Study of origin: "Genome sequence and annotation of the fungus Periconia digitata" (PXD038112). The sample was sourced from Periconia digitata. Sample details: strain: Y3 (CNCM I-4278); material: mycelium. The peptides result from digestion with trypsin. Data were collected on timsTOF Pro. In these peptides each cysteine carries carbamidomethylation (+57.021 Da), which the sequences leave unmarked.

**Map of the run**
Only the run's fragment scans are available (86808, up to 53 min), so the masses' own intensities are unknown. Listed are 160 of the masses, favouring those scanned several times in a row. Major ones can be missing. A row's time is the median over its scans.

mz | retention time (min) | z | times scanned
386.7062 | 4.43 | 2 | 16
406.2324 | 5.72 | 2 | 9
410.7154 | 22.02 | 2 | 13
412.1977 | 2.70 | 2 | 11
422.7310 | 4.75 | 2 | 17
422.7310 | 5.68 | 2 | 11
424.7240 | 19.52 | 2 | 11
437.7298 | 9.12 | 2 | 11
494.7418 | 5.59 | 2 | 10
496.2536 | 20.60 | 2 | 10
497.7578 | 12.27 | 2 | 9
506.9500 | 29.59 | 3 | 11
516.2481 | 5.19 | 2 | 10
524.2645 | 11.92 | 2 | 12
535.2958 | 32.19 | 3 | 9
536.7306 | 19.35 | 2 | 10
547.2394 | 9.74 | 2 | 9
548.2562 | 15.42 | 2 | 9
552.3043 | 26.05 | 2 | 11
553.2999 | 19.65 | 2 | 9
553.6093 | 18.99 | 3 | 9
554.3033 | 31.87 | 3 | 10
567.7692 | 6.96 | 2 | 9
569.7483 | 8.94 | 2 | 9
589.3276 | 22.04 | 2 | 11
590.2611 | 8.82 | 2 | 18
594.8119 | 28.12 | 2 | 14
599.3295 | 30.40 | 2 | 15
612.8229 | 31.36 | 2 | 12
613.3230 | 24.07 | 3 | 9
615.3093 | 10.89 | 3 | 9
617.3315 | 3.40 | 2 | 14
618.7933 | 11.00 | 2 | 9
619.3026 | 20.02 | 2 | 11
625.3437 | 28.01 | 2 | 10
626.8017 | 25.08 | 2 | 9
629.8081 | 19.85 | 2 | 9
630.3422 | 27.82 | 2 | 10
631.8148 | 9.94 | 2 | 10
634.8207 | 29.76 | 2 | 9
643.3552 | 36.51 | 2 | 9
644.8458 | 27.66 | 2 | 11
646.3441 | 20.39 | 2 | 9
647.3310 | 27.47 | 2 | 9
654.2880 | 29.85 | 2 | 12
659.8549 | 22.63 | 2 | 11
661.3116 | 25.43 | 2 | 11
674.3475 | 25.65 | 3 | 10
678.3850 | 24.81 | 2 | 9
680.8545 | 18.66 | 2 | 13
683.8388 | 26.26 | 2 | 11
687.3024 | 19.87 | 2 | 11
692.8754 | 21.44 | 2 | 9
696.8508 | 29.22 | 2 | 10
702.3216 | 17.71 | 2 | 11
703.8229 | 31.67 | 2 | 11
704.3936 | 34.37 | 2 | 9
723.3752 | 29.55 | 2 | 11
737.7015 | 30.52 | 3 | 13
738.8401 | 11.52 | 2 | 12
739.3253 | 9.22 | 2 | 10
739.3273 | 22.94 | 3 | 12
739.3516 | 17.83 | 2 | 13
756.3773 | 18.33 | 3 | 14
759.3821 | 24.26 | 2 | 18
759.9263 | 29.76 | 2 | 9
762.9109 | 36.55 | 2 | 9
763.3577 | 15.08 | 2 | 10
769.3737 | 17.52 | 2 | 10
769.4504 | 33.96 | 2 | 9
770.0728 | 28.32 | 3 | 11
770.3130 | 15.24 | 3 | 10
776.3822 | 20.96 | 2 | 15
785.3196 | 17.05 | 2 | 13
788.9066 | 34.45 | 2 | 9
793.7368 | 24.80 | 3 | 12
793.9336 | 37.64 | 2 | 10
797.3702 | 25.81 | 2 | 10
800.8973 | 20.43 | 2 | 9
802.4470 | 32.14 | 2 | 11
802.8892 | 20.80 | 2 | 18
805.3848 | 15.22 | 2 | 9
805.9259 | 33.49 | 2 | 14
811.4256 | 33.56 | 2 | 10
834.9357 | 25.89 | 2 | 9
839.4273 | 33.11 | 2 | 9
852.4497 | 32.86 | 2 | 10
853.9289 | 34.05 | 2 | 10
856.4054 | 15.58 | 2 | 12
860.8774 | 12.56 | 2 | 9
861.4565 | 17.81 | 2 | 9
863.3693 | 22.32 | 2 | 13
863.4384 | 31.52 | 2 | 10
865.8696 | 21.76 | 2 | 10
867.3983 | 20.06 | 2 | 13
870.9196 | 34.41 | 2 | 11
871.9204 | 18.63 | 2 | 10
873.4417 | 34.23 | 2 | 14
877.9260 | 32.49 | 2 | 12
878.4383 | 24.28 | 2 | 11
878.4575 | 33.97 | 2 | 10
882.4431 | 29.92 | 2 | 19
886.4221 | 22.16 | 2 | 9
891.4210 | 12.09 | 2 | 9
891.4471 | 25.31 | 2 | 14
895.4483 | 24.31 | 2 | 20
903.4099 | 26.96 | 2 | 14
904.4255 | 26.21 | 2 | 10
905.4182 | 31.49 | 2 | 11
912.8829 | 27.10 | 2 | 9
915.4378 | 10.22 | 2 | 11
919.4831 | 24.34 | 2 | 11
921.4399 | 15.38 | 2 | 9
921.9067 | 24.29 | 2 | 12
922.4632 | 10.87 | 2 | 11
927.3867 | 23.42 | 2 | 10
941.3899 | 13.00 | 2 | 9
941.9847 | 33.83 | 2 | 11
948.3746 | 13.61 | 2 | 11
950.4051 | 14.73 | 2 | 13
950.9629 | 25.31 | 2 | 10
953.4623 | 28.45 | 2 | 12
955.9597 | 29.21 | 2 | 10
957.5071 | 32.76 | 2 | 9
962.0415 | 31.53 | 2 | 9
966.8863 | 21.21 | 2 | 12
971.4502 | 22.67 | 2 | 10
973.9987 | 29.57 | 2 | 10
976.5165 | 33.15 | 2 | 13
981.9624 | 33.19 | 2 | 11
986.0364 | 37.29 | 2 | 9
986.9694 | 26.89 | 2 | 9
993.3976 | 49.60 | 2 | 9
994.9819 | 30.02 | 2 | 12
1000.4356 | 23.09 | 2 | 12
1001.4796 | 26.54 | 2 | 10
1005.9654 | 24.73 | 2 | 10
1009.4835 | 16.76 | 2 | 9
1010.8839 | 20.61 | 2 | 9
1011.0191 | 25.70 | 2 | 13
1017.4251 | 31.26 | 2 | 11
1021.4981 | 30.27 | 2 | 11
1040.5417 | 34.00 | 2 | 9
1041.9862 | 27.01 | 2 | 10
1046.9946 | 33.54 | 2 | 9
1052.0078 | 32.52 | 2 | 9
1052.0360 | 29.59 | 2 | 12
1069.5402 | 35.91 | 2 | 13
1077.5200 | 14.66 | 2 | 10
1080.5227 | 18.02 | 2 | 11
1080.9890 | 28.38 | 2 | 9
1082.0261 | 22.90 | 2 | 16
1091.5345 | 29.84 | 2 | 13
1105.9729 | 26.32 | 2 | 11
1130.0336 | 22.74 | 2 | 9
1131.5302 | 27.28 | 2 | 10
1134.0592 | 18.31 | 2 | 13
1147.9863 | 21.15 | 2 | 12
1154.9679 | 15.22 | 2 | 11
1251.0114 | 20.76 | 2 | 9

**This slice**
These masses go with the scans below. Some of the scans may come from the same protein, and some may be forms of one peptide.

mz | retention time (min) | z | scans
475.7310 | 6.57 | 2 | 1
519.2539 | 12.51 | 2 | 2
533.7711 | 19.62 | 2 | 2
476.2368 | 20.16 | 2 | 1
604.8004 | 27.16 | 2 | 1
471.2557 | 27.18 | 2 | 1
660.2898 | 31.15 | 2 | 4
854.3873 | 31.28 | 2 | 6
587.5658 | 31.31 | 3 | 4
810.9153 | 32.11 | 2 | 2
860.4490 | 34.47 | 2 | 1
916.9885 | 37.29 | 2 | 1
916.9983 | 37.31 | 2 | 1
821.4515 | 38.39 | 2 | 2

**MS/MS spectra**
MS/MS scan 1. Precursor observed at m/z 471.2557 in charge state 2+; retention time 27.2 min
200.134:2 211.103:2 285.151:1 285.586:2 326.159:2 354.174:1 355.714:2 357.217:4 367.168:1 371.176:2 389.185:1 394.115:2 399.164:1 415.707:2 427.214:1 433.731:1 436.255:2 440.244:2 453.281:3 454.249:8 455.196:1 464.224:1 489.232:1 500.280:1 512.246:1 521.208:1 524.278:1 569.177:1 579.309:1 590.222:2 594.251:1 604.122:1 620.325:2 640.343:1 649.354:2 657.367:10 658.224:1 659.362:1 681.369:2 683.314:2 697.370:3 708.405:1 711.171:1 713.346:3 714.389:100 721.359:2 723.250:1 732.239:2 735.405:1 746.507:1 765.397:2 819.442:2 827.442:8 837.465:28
Call: unknown

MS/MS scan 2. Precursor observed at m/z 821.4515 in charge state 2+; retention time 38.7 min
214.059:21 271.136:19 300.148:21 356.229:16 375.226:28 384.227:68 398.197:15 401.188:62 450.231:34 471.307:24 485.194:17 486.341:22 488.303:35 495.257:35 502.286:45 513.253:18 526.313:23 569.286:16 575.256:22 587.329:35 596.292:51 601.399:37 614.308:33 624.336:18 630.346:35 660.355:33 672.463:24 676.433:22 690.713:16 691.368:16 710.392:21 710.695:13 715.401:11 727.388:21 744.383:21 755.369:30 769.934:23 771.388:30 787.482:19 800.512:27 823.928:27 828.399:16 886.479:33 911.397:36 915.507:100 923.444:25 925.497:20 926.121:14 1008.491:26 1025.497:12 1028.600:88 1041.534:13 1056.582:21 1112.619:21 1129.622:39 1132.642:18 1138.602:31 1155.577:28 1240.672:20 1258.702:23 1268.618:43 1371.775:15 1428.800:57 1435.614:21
Call: NVGIETLDQAILDIK (confidence 99%)
Fragment ions:
271.136  b3
356.229  a4
375.226  y3
384.227  b4
488.303  y4
495.257  b5-H2O
596.292  b6-H2O
601.399  y5
614.308  b6
727.388  b7
915.507  y8
1028.600  y9
1041.534  b10
1112.619  y10-NH3
1240.672  y11-H2O
1258.702  y11
1371.775  y12
1428.800  y13

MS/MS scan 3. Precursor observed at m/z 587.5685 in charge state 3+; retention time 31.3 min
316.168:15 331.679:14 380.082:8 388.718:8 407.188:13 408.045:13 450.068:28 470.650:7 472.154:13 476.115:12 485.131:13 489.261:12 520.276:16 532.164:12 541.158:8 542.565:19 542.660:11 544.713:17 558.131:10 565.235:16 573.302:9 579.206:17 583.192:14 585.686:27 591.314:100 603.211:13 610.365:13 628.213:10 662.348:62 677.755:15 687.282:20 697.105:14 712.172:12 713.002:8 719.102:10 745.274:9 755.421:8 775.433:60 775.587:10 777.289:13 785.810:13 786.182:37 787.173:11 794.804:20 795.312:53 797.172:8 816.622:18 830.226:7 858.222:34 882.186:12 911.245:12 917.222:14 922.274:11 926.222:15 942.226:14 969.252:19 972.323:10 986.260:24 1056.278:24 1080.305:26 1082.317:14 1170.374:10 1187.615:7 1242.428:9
Call: ATTDNDDAELAALMEK and an iron(III) ion in place of three protons (+52.911 Da), position not fixed by the fragments (confidence 40%)
Fragment ions:
316.168  ALM internal
331.679  y6++
407.188  y3
520.276  y4
573.302  y5-H2O
591.314  y5
662.348  y6
775.433  y7
785.810  y14-H2O++
786.182  b7
794.804  y14++
986.260  b9
1082.317  b10-NH3
1170.374  b11

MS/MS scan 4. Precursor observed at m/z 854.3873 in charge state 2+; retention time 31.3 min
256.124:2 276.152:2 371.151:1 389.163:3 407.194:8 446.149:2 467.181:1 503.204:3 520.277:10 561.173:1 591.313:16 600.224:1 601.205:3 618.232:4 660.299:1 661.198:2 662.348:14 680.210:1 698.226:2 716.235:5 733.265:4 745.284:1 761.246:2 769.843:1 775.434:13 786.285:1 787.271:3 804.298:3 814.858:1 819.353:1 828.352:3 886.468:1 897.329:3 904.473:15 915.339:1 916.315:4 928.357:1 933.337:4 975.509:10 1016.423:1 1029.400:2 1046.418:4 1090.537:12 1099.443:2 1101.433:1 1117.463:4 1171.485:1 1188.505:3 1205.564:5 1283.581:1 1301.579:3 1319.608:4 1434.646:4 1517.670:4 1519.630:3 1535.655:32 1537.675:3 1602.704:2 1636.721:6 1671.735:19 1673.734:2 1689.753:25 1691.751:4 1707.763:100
Call: ATTDNDDAELAALMEK (confidence 99%)
Fragment ions:
256.124  b3-H2O
276.152  y2
371.151  b4-H2O
389.163  b4
407.194  y3
446.149  TDND internal
503.204  b5
520.277  y4
591.313  y5
600.224  b6-H2O
601.205  b6-NH3
618.232  b6
660.299  y12++
662.348  y6
716.235  b7-NH3
733.265  b7
775.434  y7
786.285  b8-H2O
787.271  b8-NH3
804.298  b8
886.468  y8-H2O
904.473  y8
915.339  b9-H2O
916.315  b9-NH3
933.337  b9
975.509  y9
1029.400  b10-NH3
1046.418  b10
1090.537  y10
1099.443  b11-H2O
1117.463  b11
1188.505  b12
1205.564  y11
1283.581  b13-H2O
1301.579  b13
1319.608  y12
1434.646  y13
1517.670  y14-H2O
1636.721  y15
1707.763  precursor

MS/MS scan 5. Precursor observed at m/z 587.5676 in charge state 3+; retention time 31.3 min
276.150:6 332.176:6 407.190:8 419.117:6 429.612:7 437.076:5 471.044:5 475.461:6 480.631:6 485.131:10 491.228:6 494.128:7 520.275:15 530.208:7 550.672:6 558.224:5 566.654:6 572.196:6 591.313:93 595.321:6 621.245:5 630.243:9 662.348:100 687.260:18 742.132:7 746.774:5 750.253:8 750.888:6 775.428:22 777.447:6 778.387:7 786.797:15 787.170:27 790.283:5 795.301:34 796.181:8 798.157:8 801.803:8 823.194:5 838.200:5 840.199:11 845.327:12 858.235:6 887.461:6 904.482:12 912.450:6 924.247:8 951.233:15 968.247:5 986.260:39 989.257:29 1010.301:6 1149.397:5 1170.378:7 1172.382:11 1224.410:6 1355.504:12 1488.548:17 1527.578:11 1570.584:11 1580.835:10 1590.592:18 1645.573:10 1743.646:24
Compared with scan 4, this peptide measures about 52.92 Da heavier. Shared peaks include that scan's y2, y3, y4, y5, y6, y7 and y8. Moved by the same mass: scan 4's b9 to 986.260, b11 to 1170.378.
Call: ATTDNDDAELAALMEK, carrying an iron(III) ion in place of three protons (+52.911 Da) at an undetermined site (confidence 90%)
Fragment ions:
276.150  y2
407.190  y3
520.275  y4
591.313  y5
662.348  y6
775.428  y7
840.199  b8-NH3
845.327  y15++
887.461  y8-NH3
904.482  y8
968.247  b9-H2O
986.260  b9
1170.378  b11
1224.410  b12-NH3
1570.584  y14-H2O

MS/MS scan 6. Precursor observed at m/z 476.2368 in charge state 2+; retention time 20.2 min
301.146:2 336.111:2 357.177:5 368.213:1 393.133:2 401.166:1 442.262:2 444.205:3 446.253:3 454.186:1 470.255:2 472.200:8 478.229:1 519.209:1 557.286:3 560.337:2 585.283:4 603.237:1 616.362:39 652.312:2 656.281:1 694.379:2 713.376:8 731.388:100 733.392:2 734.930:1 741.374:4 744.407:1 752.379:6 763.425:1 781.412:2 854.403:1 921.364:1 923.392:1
Call: GYDGIDAIK (confidence 90%)
Fragment ions:
357.177  GIDA internal
393.133  b4
401.166  DGID internal
446.253  y4
603.237  b6-H2O
616.362  y6
713.376  y7-H2O
731.388  y7

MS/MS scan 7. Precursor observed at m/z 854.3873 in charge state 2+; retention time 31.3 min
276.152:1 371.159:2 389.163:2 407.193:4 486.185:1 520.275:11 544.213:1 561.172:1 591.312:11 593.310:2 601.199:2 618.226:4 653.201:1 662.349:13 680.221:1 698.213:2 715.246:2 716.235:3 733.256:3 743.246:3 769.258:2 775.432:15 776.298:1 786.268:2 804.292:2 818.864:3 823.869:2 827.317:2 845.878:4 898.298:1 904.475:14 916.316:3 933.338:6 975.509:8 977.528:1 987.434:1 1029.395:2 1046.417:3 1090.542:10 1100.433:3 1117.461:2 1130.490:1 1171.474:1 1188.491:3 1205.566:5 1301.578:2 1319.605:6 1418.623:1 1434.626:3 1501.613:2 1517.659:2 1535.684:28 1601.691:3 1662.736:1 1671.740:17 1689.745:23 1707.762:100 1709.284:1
The same precursor as scan 4 and at about the same time. Shared peaks include scan 4's y6, y7, y8, y9, y10, y11, y12 and y13.
Call: ATTDNDDAELAALMEK (confidence 99%)
Fragment ions:
276.152  y2
389.163  b4
407.193  y3
486.185  b5-NH3
520.275  y4
591.312  y5
601.199  b6-NH3
618.226  b6
662.349  y6
715.246  b7-H2O
716.235  b7-NH3
733.256  b7
775.432  y7
776.298  a8
804.292  b8
818.864  y15++
845.878  precursor-NH3++
904.475  y8
916.316  b9-NH3
933.338  b9
975.509  y9
1029.395  b10-NH3
1046.417  b10
1090.542  y10
1100.433  b11-NH3
1117.461  b11
1171.474  b12-NH3
1188.491  b12
1205.566  y11
1301.578  b13
1319.605  y12
1434.626  y13
1517.659  y14-H2O
1535.684  y14
1707.762  precursor

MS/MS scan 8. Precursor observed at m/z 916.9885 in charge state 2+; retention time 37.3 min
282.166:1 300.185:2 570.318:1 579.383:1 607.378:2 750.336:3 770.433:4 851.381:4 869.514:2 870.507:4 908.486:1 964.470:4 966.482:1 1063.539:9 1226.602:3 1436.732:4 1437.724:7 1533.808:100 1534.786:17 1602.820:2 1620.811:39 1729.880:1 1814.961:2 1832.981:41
Call: LVSPPLYVLTSQCLDK (confidence 99%)
Fragment ions:
300.185  b3
579.383  a6
607.378  b6
750.336  y6
770.433  b7
851.381  y7
869.514  b8
908.486  precursor-NH3++
964.470  y8
1063.539  y9
1226.602  y10
1436.732  y12
1437.724  y12 13C
1533.808  y13
1602.820  y14-H2O
1620.811  y14
1832.981  precursor

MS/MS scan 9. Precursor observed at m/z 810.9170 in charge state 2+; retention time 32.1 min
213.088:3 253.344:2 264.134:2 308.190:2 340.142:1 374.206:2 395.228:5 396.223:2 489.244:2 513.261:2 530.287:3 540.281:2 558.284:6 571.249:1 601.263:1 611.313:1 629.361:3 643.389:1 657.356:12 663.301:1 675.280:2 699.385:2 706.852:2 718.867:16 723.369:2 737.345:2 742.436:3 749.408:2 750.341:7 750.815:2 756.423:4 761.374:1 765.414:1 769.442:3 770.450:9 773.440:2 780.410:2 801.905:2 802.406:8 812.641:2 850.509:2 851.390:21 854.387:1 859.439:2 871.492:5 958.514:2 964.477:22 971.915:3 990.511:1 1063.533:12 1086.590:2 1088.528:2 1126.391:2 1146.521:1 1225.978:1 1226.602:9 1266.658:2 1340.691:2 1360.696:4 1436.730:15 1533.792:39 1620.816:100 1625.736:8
Against scan 8, the neutral mass is about 212.14 Da lighter. Recurring here: that scan's y6, y7, y8, y9, y10, y12 and y13. Moved by the same mass: scan 8's b6 to 395.228 (b4 here), b7 to 558.284 (b5 here), b8 to 657.356 (b6 here).
Call: SPPLYVLTSQCLDK (confidence 99%)
Fragment ions:
264.134  b3-H2O
374.206  PLY internal
395.228  b4
540.281  b5-H2O
558.284  b5
629.361  a6
657.356  b6
663.301  y5
718.867  y12++
750.341  y6
770.450  b7
801.905  precursor-H2O++
802.406  precursor-NH3++
851.390  y7
871.492  b8
958.514  b9
964.477  y8
1063.533  y9
1086.590  b10
1226.602  y10
1436.730  y12
1533.792  y13
1620.816  precursor

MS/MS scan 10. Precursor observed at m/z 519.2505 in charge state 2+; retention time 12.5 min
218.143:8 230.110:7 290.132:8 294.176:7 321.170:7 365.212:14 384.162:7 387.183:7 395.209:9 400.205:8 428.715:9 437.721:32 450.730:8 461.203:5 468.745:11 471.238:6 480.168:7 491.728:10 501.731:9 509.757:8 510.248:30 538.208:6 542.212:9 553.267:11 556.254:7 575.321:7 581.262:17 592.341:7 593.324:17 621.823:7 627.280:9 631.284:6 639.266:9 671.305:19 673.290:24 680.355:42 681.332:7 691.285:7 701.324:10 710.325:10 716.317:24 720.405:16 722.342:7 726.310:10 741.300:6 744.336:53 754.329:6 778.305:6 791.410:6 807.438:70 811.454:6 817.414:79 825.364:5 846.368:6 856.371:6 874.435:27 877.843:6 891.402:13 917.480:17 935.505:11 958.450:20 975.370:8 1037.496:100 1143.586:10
Call: YGHSIDAFK (confidence 99%)
Fragment ions:
294.176  y2
365.212  y3
387.183  SIDA internal
400.205  y7-H2O++
428.715  y8-H2O++
437.721  y8++
510.248  precursor-H2O++
575.321  y5-H2O
593.324  y5
673.290  b6
680.355  y6
726.310  b7-H2O
817.414  y7
874.435  y8
891.402  b8
1037.496  precursor

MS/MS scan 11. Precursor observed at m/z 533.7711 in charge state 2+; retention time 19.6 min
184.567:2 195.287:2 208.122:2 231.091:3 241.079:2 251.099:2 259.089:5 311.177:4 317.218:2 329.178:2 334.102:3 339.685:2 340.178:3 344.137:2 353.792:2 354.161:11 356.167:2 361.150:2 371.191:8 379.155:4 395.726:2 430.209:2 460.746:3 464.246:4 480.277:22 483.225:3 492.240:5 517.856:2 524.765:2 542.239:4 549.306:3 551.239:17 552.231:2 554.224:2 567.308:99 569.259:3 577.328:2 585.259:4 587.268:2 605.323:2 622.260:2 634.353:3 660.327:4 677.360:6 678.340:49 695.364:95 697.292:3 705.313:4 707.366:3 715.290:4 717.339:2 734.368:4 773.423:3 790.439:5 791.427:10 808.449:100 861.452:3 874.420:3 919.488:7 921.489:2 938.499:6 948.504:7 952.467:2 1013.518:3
Call: EELQSYIGK (confidence 99%)
Fragment ions:
231.091  a2
241.079  b2-H2O
251.099  SY internal
259.089  b2
317.218  y3
329.178  LQS internal
354.161  b3-H2O
361.150  QSY-H2O internal
371.191  ELQ internal
379.155  QSY internal
395.726  y7-H2O++
480.277  y4
492.240  LQSY internal
524.765  precursor-H2O++
549.306  y5-H2O
567.308  y5
569.259  b5-H2O
587.268  b5
677.360  y6-H2O
678.340  y6-NH3
695.364  y6
790.439  y7-H2O
791.427  y7-NH3
808.449  y7
919.488  y8-H2O

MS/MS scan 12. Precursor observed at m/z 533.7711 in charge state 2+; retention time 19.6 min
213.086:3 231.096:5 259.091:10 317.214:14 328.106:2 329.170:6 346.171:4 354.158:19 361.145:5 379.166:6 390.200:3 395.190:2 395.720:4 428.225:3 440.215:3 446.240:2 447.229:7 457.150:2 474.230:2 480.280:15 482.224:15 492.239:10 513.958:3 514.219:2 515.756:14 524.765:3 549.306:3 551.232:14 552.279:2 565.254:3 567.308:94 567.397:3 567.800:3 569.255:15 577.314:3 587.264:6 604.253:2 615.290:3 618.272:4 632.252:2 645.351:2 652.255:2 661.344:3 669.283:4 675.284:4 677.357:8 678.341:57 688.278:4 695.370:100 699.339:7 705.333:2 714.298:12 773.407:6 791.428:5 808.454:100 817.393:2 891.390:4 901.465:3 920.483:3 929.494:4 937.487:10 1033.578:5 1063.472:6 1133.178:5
Same precursor as scan 11 and at about the same time. The peaks in common include that scan's b2, b5, y3, y4, y5, y6 and y7.
Call: EELQSYIGK (confidence 99%)
Fragment ions:
231.096  a2
259.091  b2
317.214  y3
354.158  b3-H2O
395.720  y7-H2O++
480.280  y4
482.224  b4-H2O
492.239  LQSY internal
524.765  precursor-H2O++
549.306  y5-H2O
567.308  y5
569.255  b5-H2O
587.264  b5
677.357  y6-H2O
678.341  y6-NH3
695.370  y6
791.428  y7-NH3
808.454  y7
937.487  y8

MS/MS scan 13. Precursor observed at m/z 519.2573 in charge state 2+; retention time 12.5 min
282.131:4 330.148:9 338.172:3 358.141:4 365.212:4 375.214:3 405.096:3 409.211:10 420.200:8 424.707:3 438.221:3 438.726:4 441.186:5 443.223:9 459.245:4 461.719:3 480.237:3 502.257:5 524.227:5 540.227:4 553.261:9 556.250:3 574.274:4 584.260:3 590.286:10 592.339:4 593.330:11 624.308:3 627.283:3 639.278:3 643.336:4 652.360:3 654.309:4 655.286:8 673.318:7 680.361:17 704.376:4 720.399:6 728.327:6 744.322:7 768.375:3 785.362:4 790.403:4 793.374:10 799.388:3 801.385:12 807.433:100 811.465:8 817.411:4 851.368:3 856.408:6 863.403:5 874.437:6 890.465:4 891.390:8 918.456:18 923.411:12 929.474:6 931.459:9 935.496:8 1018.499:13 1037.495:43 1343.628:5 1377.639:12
The same precursor as scan 10 and at about the same time. Recurring here: scan 10's b8, y3, y5, y6, y7 and y8.
Call: YGHSIDAFK (confidence 90%)
Fragment ions:
330.148  a3
358.141  b3
365.212  y3
409.211  y7++
480.237  y4
593.330  y5
655.286  b6-H2O
680.361  y6
744.322  b7
799.388  y7-H2O
817.411  y7
856.408  y8-H2O
874.437  y8
891.390  b8
1037.495  precursor

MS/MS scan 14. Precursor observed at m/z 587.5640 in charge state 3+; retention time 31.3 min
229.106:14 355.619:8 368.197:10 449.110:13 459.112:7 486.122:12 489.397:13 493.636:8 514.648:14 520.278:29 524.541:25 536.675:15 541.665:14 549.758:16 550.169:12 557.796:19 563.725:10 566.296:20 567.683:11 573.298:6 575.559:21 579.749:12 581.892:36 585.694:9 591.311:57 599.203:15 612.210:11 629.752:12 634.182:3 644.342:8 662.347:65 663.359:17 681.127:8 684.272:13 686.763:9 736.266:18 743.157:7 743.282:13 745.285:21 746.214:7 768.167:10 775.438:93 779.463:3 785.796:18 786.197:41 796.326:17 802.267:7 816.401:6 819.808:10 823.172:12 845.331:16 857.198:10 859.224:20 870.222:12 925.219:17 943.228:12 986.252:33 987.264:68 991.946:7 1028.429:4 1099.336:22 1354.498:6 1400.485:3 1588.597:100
The same precursor as scan 5 and at about the same time. A modification may sit on another residue here, which would move the fragments between the two sites. Recurring here: scan 5's b9, y4, y5, y6, y7 and y15++.
Call: ATTDNDDAELAALMEK and an iron(III) ion in place of three protons (+52.911 Da), position not fixed by the fragments (confidence 90%)
Fragment ions:
520.278  y4
563.725  y10-NH3++
573.298  y5-H2O
581.892  precursor-NH3+++
591.311  y5
629.752  y11++
644.342  y6-H2O
662.347  y6
686.763  y12++
775.438  y7
785.796  y14-H2O++
845.331  y15++
986.252  b9
1028.429  y9
1099.336  b10
1354.498  b13
1588.597  y14

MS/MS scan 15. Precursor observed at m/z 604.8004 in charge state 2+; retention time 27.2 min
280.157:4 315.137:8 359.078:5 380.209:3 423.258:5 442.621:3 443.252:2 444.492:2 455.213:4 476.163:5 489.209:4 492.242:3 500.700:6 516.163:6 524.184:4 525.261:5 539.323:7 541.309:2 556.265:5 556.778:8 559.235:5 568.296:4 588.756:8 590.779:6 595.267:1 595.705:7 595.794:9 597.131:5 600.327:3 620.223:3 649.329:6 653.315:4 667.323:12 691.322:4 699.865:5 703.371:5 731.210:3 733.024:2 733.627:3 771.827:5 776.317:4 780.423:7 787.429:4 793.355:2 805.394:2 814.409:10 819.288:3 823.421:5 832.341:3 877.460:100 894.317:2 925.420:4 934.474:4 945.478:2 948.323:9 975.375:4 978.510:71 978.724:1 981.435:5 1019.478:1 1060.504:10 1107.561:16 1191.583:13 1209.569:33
Call: TETPIEDLYK (confidence 99%)
Fragment ions:
423.258  y3
455.213  PIED internal
568.296  PIEDL internal
595.794  precursor-H2O++
649.329  y5-H2O
653.315  b6-H2O
667.323  y5
780.423  y6
877.460  y7
978.510  y8
1107.561  y9

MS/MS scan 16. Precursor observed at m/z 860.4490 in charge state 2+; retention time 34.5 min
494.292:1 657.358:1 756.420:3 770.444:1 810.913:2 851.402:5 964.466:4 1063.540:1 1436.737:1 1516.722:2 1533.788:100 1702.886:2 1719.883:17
Relative to scan 9, the neutral mass is about 99.06 Da heavier. Shared peaks include that scan's y8, y9, y12 and y13. Shifted by that mass: that scan's b4 to 494.292 (b5 here), b5 to 657.358 (b6 here), b6 to 756.420 (b7 here).
Call: VSPPLYVLTSQCLDK (confidence 99%)
Fragment ions:
494.292  b5
657.358  b6
756.420  b7
810.913  y14++
964.466  y8
1063.540  y9
1436.737  y12
1533.788  y13
1719.883  precursor

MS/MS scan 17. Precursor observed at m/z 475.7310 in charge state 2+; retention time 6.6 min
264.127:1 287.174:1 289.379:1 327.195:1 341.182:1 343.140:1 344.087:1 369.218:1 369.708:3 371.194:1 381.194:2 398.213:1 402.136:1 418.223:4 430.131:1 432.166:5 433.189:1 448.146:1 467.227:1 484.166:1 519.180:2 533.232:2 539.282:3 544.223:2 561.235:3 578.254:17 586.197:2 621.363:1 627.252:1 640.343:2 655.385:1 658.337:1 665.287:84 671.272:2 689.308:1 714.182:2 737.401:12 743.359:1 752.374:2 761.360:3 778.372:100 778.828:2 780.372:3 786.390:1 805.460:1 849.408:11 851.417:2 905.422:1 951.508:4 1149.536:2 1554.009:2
Call: TALSCAEAK (confidence 99%)
Fragment ions:
418.223  y4
448.146  SCAE internal
533.232  b5
561.235  y5-NH3
578.254  y5
665.287  y6
778.372  y7
849.408  y8

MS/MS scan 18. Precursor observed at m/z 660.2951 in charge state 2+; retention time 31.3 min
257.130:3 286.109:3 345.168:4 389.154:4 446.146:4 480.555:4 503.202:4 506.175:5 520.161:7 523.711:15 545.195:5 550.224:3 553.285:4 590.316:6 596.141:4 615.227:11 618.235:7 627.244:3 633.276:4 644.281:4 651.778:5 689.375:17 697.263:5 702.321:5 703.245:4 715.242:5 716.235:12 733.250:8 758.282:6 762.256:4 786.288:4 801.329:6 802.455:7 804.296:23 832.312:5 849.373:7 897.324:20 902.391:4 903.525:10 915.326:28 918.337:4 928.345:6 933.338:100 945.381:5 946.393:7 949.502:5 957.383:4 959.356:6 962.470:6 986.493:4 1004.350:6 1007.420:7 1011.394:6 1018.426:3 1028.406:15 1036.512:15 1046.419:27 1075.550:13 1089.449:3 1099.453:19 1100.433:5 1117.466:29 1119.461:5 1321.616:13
Relative to scan 4, the neutral mass is about 388.18 Da lighter. Shared peaks include that scan's b5, b6, b7, b8, b9, b10 and b11.
Call: ATTDNDDAELAAL (confidence 99%)
Fragment ions:
446.146  TDND internal
503.202  b5
618.235  b6
651.778  precursor-NH3++
715.242  b7-H2O
716.235  b7-NH3
733.250  b7
786.288  b8-H2O
804.296  b8
915.326  b9-H2O
933.338  b9
1018.426  a10
1028.406  b10-H2O
1046.419  b10
1099.453  b11-H2O
1100.433  b11-NH3
1117.466  b11

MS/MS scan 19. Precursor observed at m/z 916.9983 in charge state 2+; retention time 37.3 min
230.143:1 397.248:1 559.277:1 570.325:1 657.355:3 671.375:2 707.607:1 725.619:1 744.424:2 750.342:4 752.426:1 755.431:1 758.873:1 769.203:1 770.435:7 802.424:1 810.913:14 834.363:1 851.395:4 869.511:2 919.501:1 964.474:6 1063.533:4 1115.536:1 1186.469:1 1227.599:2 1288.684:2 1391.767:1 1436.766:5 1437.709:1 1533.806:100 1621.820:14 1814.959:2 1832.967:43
Same precursor as scan 8 and at about the same time. The peaks in common include that scan's b7, b8, y6, y7, y8, y9 and y13.
Call: LVSPPLYVLTSQCLDK (confidence 90%)
Fragment ions:
397.248  b4
570.325  PPLYV internal
750.342  y6
752.426  b7-H2O
770.435  b7
810.913  y14++
834.363  y7-NH3
851.395  y7
869.511  b8
964.474  y8
1063.533  y9
1436.766  y12
1533.806  y13
1832.967  precursor

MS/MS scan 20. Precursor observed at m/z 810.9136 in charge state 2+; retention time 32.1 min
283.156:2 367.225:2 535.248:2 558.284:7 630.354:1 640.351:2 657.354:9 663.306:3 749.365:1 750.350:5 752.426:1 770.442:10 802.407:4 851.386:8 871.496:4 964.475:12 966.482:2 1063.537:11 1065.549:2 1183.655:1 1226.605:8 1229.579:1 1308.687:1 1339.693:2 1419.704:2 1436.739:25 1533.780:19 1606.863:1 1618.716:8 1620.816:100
The same precursor as scan 9 and at about the same time. Shared peaks include scan 9's y5, y6, y7, y8, y9, y10, y12 and y13.
Call: SPPLYVLTSQCLDK (confidence 99%)
Fragment ions:
535.248  y4
558.284  b5
657.354  b6
663.306  y5
750.350  y6
752.426  b7-H2O
770.442  b7
802.407  precursor-NH3++
851.386  y7
871.496  b8
964.475  y8
1063.537  y9
1226.605  y10
1229.579  b11-NH3
1339.693  y11
1419.704  y12-NH3
1436.739  y12
1533.780  y13
1620.816  precursor

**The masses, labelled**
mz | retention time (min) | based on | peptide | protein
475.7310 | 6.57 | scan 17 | TALSCAEAK | Eukaryotic translation initiation factor 2 subunit alpha (A0A9W4XSN6)
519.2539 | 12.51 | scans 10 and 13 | YGHSIDAFK | Eukaryotic translation initiation factor 2 subunit alpha (A0A9W4XSN6)
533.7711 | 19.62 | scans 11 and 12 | EELQSYIGK | Eukaryotic translation initiation factor 2 subunit alpha (A0A9W4XSN6)
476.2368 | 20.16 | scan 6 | GYDGIDAIK | Eukaryotic translation initiation factor 2 subunit alpha (A0A9W4XSN6)
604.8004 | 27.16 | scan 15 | TETPIEDLYK | Eukaryotic translation initiation factor 2 subunit alpha (A0A9W4XSN6)
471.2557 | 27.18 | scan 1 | unassigned | -
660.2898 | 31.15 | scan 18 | ATTDNDDAELAAL | Eukaryotic translation initiation factor 2 subunit alpha (A0A9W4XSN6)
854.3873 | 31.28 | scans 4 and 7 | ATTDNDDAELAALMEK | Eukaryotic translation initiation factor 2 subunit alpha (A0A9W4XSN6)
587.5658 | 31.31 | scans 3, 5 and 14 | ATTDNDDAELAALMEK, carrying an iron(III) ion in place of three protons (+52.911 Da) at an undetermined site | Eukaryotic translation initiation factor 2 subunit alpha (A0A9W4XSN6)
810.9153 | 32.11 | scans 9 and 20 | SPPLYVLTSQCLDK | Eukaryotic translation initiation factor 2 subunit alpha (A0A9W4XSN6)
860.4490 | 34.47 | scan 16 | VSPPLYVLTSQCLDK | Eukaryotic translation initiation factor 2 subunit alpha (A0A9W4XSN6)
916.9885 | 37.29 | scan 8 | LVSPPLYVLTSQCLDK | Eukaryotic translation initiation factor 2 subunit alpha (A0A9W4XSN6)
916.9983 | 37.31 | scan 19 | LVSPPLYVLTSQCLDK | Eukaryotic translation initiation factor 2 subunit alpha (A0A9W4XSN6)
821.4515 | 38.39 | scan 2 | NVGIETLDQAILDIK | Eukaryotic translation initiation factor 2 subunit alpha (A0A9W4XSN6)

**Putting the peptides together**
- Scans 2, 4, 5, 6, 7, 8, 9, 10, 11, 12, 13, 14, 15, 16, 17, 18, 19 and 20: 11 peptides of Eukaryotic translation initiation factor 2 subunit alpha (PDIGIT_LOCUS4385, A0A9W4XSN6). These scans cover residues 119-128, 138-146, 167-175, 194-211, 222-252 and 270-285 of its 312 residues. Scan 3 may belong here too.